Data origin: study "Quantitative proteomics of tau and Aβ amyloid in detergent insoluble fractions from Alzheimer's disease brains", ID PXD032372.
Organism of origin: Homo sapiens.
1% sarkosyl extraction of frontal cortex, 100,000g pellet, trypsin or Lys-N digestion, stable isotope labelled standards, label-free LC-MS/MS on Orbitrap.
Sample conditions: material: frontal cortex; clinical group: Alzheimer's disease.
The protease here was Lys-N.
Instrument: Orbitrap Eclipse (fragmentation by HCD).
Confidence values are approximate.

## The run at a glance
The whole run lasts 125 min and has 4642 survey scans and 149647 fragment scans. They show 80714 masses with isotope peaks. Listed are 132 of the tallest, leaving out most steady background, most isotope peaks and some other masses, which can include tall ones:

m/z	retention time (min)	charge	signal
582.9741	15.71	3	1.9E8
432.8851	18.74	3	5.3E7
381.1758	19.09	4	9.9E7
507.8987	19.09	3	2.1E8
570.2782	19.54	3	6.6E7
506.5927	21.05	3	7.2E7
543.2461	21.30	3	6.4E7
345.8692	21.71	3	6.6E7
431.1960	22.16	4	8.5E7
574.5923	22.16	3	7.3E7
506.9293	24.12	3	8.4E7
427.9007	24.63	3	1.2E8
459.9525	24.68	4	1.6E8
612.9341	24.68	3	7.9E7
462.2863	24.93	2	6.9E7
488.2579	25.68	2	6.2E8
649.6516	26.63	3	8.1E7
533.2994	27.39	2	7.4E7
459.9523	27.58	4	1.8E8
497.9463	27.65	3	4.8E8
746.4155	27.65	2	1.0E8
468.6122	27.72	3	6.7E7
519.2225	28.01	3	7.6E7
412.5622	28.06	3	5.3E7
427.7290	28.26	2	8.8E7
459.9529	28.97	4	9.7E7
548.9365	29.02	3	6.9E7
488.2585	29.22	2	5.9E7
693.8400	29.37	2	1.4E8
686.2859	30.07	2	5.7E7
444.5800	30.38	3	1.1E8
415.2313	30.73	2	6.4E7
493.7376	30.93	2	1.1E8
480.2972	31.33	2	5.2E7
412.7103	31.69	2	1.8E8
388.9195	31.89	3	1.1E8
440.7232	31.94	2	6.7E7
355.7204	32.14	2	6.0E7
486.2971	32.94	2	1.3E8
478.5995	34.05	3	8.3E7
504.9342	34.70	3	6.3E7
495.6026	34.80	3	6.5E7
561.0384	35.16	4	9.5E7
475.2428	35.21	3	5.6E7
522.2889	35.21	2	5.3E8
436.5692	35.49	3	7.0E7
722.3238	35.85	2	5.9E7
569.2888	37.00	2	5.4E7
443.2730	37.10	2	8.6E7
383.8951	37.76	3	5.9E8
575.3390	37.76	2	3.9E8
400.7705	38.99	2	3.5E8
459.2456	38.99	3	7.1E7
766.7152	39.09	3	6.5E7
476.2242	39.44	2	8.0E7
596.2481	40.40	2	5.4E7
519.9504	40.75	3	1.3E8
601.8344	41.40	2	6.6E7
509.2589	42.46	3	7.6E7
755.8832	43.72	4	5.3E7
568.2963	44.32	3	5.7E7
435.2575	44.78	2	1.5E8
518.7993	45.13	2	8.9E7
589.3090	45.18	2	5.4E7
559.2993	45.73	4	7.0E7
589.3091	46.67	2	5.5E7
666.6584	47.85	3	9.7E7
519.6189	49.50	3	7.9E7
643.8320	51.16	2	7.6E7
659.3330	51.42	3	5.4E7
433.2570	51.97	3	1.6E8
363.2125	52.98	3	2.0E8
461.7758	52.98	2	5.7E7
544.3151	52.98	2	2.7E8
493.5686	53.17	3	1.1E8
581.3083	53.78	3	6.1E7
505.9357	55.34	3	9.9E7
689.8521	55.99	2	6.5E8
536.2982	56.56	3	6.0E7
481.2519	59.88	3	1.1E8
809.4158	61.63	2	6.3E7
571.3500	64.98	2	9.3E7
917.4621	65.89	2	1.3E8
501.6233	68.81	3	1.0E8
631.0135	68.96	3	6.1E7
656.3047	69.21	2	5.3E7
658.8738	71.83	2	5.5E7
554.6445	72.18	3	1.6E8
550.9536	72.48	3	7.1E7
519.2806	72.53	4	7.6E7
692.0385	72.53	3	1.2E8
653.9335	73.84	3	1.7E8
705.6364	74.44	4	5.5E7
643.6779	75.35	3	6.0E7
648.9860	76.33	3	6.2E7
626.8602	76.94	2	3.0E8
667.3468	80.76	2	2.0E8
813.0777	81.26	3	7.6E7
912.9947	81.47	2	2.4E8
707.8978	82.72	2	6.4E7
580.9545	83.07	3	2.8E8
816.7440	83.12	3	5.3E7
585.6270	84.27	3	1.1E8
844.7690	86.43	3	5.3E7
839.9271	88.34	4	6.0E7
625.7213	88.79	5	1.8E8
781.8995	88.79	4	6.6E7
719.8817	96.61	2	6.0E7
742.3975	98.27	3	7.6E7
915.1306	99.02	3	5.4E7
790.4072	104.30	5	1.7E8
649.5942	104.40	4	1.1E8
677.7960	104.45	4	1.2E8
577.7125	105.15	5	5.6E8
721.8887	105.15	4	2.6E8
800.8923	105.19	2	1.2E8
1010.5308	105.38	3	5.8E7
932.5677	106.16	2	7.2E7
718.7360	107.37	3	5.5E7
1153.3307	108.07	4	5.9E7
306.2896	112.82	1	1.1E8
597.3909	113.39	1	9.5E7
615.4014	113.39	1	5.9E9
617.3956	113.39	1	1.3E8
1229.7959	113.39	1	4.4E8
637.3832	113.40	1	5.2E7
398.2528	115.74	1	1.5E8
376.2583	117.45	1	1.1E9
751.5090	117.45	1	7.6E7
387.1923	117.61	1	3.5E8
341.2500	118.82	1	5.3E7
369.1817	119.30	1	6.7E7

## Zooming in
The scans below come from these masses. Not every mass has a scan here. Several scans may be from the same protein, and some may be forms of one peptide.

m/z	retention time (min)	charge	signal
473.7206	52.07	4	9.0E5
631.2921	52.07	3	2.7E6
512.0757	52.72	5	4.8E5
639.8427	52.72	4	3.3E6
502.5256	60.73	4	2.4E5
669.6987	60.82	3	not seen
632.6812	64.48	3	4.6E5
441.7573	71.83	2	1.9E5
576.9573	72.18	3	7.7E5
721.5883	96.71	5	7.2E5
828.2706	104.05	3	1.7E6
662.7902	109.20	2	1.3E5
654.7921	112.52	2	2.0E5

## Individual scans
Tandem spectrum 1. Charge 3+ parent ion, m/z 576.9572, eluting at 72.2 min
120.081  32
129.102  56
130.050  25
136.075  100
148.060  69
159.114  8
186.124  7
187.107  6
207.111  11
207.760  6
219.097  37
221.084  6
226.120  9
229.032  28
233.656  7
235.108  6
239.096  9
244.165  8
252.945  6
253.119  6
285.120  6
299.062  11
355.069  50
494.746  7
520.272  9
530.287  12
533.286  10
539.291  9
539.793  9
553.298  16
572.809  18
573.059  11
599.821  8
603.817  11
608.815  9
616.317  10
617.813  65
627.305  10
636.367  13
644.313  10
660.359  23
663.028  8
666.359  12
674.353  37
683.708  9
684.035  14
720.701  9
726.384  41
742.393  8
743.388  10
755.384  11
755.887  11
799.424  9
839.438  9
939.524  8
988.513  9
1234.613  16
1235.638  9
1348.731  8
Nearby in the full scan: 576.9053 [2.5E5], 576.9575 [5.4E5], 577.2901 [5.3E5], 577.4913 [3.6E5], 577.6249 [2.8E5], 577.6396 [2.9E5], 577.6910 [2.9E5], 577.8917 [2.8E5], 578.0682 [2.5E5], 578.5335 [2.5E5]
Fragment ions:
mz,ion
148.060,y1
219.097,y2
636.367,b5
553.298,b10 2+
1234.613,b11
617.813,b11 2+
674.353,b12 2+
755.887,b13 2+
130.050,y1-H2O
494.746,b9-H2O 2+
608.815,b11-H2O 2+
159.114,internal-SV-CO
187.107,internal-SV
207.111,internal-YA-CO
235.108,internal-YA
120.081,F immonium
136.075,Y immonium
Possible sequences:
1) KRFGFPEGSVELYAE: 90%

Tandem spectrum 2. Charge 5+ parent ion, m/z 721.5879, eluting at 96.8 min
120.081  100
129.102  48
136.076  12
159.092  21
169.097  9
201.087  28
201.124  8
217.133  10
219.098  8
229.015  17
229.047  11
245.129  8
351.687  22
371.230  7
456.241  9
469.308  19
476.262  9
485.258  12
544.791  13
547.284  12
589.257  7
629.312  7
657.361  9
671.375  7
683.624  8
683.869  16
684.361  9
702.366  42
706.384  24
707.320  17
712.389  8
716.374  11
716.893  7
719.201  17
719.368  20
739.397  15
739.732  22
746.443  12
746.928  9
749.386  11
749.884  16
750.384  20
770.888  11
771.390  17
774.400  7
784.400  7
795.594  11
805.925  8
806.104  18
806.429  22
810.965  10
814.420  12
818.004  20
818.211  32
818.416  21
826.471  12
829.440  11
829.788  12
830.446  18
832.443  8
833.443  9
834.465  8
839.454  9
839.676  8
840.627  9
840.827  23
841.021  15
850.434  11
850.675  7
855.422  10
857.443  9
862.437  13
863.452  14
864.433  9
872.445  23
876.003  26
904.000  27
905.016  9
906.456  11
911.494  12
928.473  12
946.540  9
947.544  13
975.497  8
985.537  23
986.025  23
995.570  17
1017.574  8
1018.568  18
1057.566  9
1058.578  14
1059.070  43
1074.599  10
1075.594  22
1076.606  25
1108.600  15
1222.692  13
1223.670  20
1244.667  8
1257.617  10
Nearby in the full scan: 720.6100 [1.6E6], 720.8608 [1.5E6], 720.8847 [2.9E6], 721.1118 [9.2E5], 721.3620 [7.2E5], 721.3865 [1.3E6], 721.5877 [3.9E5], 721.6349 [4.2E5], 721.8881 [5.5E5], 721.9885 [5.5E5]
Fragment ions:
mz,ion
746.443,y13 2+
810.965,y14 2+
904.000,y15 2+
985.537,y16 2+
657.361,y16 3+
1059.070,y17 2+
706.384,y17 3+
1108.600,y18 2+
739.397,y18 3+
806.104,y20 3+
829.788,y21 3+
684.361,y29 5+
671.375,b6
872.445,b8
485.258,b9 2+
129.102,y1-H2O
169.097,b2-NH3
855.422,b8-NH3
1257.617,b12-NH3
629.312,b12-NH3 2+
371.230,internal-KEL
120.081,F immonium
136.076,Y immonium
159.092,W immonium
739.732,y18 3+ isotope
Possible sequences:
1) KGKELDSNPFASLVFYWEPLNRQVRVEGPVK picked at isotope +1: 90%

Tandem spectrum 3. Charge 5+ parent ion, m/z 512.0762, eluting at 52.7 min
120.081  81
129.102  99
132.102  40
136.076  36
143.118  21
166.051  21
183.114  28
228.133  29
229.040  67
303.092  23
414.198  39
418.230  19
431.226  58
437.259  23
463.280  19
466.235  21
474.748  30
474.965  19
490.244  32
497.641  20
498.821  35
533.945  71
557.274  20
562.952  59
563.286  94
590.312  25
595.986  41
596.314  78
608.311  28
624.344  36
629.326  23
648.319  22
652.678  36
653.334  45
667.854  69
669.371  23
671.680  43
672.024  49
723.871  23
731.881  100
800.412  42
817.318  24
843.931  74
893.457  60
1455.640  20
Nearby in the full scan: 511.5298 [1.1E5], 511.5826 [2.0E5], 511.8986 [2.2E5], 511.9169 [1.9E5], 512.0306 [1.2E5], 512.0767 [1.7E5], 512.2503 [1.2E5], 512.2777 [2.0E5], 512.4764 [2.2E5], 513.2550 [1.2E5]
Fragment ions:
mz,ion
474.748,y7 2+
624.344,y10 2+
667.854,y11 2+
731.881,y12 2+
800.412,y13 2+
533.945,y13 3+
843.931,y14 2+
562.952,y14 3+
893.457,y15 2+
595.986,y15 3+
652.678,y17 3+
671.680,y18 3+
431.226,b4
563.286,y4-NH3
466.235,y7-NH3 2+
414.198,b4-NH3
228.133,internal-GAV
136.076,Y immonium
Possible sequences:
1) KSSQIGAVVSHQSSVIPDREYLR: 90%

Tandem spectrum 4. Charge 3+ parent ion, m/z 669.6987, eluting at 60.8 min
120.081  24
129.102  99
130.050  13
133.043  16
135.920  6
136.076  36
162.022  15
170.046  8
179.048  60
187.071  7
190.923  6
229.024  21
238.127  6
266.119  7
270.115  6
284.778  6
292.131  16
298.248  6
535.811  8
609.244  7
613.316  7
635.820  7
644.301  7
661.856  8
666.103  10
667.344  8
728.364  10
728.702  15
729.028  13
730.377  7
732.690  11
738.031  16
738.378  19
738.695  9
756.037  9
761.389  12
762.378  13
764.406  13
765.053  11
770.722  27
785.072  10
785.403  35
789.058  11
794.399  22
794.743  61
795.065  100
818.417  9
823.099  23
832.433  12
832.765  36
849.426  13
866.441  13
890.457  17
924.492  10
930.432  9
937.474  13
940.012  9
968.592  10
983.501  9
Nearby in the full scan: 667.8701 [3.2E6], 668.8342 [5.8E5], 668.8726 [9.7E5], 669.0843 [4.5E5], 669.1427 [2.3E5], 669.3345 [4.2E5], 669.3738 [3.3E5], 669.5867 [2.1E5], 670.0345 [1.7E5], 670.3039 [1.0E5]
Fragment ions:
mz,ion
667.344,y5
738.378,y6
866.441,y7
937.474,y8
890.457,y16 2+
940.012,y17 2+
535.811,b10 2+
849.426,y7-NH3
133.043,C(cam) immonium
136.076,Y immonium
Possible sequences:
1) KVATRGLC[Carbamidomethyl]AIAQAESLRY: 90%

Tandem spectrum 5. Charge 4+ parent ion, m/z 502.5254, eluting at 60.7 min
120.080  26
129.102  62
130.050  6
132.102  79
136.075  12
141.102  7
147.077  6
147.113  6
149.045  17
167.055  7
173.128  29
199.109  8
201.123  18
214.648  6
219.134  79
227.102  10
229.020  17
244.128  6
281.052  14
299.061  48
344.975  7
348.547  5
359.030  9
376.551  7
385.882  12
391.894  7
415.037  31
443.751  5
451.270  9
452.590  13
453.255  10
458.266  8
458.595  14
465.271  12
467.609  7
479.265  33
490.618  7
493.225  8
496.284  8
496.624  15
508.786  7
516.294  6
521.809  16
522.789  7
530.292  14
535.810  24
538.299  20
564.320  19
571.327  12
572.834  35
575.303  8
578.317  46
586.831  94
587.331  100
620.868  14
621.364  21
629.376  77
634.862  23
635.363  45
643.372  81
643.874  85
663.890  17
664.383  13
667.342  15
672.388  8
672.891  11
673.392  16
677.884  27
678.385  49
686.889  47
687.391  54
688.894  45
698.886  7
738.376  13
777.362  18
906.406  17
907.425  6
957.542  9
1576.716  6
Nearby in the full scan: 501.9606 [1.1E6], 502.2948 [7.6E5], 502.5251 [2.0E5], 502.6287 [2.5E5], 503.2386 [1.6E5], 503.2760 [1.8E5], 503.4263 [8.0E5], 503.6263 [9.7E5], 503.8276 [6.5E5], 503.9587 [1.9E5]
Same neutral mass as scan 4, in a different charge state and at about the same time. Shared peaks include scan 4's b10 2+, y5 and y6.
Fragment ions:
mz,ion
451.270,y3
538.299,y4
667.342,y5
738.376,y6
443.751,b8 2+
957.542,b9
479.265,b9 2+
535.810,b10 2+
571.327,b11 2+
635.363,b12 2+
141.102,b3-H2O 2+
136.075,Y immonium
Possible sequences:
1) KVATRGLC[Carbamidomethyl]AIAQAESLRY: 90%

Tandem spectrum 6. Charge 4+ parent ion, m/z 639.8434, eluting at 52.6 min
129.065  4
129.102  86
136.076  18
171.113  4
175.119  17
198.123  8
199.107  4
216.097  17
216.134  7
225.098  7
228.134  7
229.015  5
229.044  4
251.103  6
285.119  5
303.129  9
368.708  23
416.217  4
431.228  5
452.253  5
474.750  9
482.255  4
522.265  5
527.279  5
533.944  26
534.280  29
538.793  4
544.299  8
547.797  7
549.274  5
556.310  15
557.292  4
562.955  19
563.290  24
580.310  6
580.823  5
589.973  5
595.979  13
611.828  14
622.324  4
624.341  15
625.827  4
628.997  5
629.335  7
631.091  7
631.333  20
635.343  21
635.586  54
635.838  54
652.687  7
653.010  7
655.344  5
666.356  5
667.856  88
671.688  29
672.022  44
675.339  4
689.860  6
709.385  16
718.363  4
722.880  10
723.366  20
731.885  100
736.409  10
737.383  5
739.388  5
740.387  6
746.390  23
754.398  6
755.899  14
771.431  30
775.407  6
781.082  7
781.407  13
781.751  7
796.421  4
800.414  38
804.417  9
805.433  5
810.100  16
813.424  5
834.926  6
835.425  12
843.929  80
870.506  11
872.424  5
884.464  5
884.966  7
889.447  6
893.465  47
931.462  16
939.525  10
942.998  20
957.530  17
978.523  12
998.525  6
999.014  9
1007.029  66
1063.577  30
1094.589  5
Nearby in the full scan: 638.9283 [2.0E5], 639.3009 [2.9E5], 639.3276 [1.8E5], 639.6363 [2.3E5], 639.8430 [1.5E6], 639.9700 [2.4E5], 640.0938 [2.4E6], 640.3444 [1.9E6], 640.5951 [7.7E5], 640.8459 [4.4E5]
Same neutral mass as scan 3, at another charge and at about the same time. Recurring here: scan 3's y13 2+, y13 3+, y14 2+, y14 3+, y15 2+, y15 3+, y17 3+ and y18 3+.
Fragment ions:
mz,ion
175.119,y1
580.310,y4
736.409,y5
368.708,y5 2+
474.750,y7 2+
580.823,y9 2+
624.341,y10 2+
667.856,y11 2+
731.885,y12 2+
800.414,y13 2+
533.944,y13 3+
843.929,y14 2+
562.955,y14 3+
893.465,y15 2+
595.979,y15 3+
942.998,y16 2+
628.997,y16 3+
978.523,y17 2+
652.687,y17 3+
1007.029,y18 2+
671.688,y18 3+
1063.577,y19 2+
709.385,y19 3+
781.082,y21 3+
810.100,y22 3+
216.134,b2
431.228,b4
544.299,b5
771.431,b8
870.506,b9
957.530,b10
1094.589,b11
547.797,b11 2+
611.828,b12 2+
655.344,b13 2+
563.290,y4-NH3
931.462,y7-NH3
722.880,y12-H2O 2+
723.366,y12-NH3 2+
834.926,y14-H2O 2+
835.425,y14-NH3 2+
884.464,y15-H2O 2+
884.966,y15-NH3 2+
998.525,y18-NH3 2+
198.123,b2-H2O
199.107,b2-NH3
527.279,b5-NH3
754.398,b8-NH3
939.525,b10-H2O
538.793,b11-H2O 2+
689.860,b14-H2O 2+
739.388,b15-H2O 2+
796.421,b16-NH3 2+
635.343,prec-H2O 4+
635.586,prec-NH3 4+
129.065,internal-GA
171.113,internal-IG
216.097,internal-SQ
225.098,internal-SH
228.134,internal-GAV
285.119,internal-SSQ-H2O
303.129,internal-SSQ
416.217,internal-SSQI
136.076,Y immonium
534.280,y13 3+ isotope
629.335,y16 3+ isotope
635.838,prec-NH3 4+ isotope
672.022,y18 3+ isotope
Possible sequences:
1) KSSQIGAVVSHQSSVIPDREYLR: 99%

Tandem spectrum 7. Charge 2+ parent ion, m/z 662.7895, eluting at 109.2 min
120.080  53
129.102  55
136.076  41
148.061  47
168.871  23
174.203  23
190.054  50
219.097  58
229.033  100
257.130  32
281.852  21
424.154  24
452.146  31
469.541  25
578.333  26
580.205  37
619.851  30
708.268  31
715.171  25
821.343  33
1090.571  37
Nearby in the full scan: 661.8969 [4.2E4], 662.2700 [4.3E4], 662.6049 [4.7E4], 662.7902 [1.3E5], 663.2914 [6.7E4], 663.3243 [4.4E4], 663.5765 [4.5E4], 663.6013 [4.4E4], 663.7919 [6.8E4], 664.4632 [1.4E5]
Fragment ions:
mz,ion
148.061,y1
219.097,y2
190.054,b1
452.146,b3
580.205,b4
708.268,b5
821.343,b6
424.154,a3
120.080,F immonium
Possible sequences:
1) [Acetyl]-M[Oxidation]DFQQLADVAE: 99%

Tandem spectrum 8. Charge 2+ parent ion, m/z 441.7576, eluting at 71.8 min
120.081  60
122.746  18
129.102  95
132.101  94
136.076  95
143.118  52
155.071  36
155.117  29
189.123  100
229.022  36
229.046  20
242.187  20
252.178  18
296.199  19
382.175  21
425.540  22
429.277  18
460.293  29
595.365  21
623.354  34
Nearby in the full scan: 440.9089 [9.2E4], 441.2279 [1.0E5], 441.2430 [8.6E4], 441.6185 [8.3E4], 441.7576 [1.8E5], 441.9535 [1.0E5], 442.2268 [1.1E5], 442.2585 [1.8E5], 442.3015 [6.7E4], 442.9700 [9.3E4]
Fragment ions:
mz,ion
132.101,y1
189.123,y2
242.187,b2
460.293,b4
623.354,b5
296.199,b3-NH3
382.175,internal-AFY
120.081,F immonium
136.076,Y immonium
Possible sequences:
1) KIAFYAGL: 95%

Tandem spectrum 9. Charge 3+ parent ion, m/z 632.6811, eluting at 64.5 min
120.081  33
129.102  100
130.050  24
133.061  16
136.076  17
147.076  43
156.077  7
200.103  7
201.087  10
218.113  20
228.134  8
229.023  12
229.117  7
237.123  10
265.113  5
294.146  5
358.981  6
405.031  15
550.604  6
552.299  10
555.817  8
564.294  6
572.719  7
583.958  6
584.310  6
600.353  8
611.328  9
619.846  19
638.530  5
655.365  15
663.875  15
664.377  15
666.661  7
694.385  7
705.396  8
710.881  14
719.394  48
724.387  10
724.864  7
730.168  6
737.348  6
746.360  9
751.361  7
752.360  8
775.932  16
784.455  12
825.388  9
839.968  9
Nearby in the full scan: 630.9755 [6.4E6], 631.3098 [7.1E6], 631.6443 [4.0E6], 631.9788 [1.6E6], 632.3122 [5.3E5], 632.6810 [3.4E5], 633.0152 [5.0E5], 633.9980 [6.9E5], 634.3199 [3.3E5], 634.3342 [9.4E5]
Fragment ions:
mz,ion
147.076,y1
218.113,y2
555.817,b9 2+
619.846,b10 2+
655.365,b11 2+
719.394,b12 2+
775.932,b13 2+
839.968,b14 2+
130.050,y1-NH3
200.103,y2-H2O
201.087,y2-NH3
611.328,b10-NH3 2+
710.881,b12-NH3 2+
Possible sequences:
1) KENQDIRLLQAQLQAQ: 90%

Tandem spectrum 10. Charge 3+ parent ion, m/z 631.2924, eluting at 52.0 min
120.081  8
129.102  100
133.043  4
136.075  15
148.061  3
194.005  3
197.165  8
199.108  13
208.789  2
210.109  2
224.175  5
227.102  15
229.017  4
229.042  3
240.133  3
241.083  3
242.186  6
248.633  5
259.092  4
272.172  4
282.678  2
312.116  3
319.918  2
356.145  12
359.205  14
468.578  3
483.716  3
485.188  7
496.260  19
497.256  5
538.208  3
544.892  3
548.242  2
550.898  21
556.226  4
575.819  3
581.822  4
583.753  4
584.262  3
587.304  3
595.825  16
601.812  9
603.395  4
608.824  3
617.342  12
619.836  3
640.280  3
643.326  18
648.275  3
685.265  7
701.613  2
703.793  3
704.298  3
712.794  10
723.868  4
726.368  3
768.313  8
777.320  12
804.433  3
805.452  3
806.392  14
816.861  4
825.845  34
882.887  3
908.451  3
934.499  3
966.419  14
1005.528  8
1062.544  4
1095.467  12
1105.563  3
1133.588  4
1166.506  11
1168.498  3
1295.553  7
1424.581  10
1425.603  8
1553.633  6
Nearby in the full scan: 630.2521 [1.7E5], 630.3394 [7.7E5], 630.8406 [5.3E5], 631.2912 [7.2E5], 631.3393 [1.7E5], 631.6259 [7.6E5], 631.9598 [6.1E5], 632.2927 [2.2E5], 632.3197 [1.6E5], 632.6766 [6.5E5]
Fragment ions:
mz,ion
272.172,y2
359.205,y3
496.260,y4
248.633,y4 2+
643.326,y5
806.392,y6
966.419,y7
483.716,y7 2+
1095.467,y8
548.242,y8 2+
1166.506,y9
583.753,y9 2+
1295.553,y10
648.275,y10 2+
1424.581,y11
712.794,y11 2+
1553.633,y12
777.320,y12 2+
825.845,y13 2+
550.898,y13 3+
242.186,b2
726.368,b6
703.793,y11-H2O 2+
704.298,y11-NH3 2+
768.313,y12-H2O 2+
224.175,b2-H2O
908.451,b8-H2O
199.108,internal-PE-CO
227.102,internal-PE
241.083,internal-EE-H2O
259.092,internal-EE
356.145,internal-PEE
485.188,internal-PEEE
556.226,internal-PEEEA
685.265,internal-PEEEAE
120.081,F immonium
133.043,C(cam) immonium
136.075,Y immonium
Possible sequences:
1) KLPEEEAEC[Carbamidomethyl]YFHSRP: 99%

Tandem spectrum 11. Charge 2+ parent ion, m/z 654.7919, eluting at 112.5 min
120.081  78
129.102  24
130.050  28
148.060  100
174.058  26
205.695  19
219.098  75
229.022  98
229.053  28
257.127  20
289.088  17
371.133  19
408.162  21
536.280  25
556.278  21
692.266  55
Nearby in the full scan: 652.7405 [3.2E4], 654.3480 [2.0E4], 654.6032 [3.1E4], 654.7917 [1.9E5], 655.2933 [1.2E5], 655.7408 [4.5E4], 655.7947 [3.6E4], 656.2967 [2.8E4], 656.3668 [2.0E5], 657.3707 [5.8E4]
Against scan 7, the neutral mass is about 16.00 Da lighter. Recurring here: scan 7's y1 and y2. Moved by the same mass: that scan's b1 to 174.058, b5 to 692.266.
Fragment ions:
mz,ion
148.060,y1
219.098,y2
174.058,b1
289.088,b2
692.266,b5
130.050,y1-H2O
408.162,a3
120.081,F immonium
Possible sequences:
1) [Acetyl]-MDFQQLADVAE: 99%

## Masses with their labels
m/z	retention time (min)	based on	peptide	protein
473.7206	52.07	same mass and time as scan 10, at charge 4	KLPEEEAEC[Carbamidomethyl]YFHSRP	PNPO
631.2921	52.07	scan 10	KLPEEEAEC[Carbamidomethyl]YFHSRP	PNPO
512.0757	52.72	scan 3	KSSQIGAVVSHQSSVIPDREYLR	PNPO
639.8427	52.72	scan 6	KSSQIGAVVSHQSSVIPDREYLR	PNPO
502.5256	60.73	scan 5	KVATRGLC[Carbamidomethyl]AIAQAESLRY	RPS3
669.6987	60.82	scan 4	KVATRGLC[Carbamidomethyl]AIAQAESLRY	RPS3
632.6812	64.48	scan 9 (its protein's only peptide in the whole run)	KENQDIRLLQAQLQAQ	PBXIP1 (rests on one peptide)
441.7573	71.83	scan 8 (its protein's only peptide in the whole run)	KIAFYAGL	C1QL3 (rests on one peptide)
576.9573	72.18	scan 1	KRFGFPEGSVELYAE	RPS3
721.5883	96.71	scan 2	KGKELDSNPFASLVFYWEPLNRQVRVEGPVK picked at isotope +1	PNPO
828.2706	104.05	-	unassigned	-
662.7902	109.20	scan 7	[Acetyl]-M[Oxidation]DFQQLADVAE	MTURN
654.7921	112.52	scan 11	[Acetyl]-MDFQQLADVAE	MTURN

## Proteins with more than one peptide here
- Scans 1, 4 and 5: 2 peptides of Small ribosomal subunit protein uS3 (RPS3, P23396). These scans cover residues 75-107 of its 243 residues.
- Scans 2, 3, 6 and 10: 3 peptides of Pyridoxine-5'-phosphate oxidase (PNPO, Q9NVS9). These scans cover residues 117-185 of its 261 residues.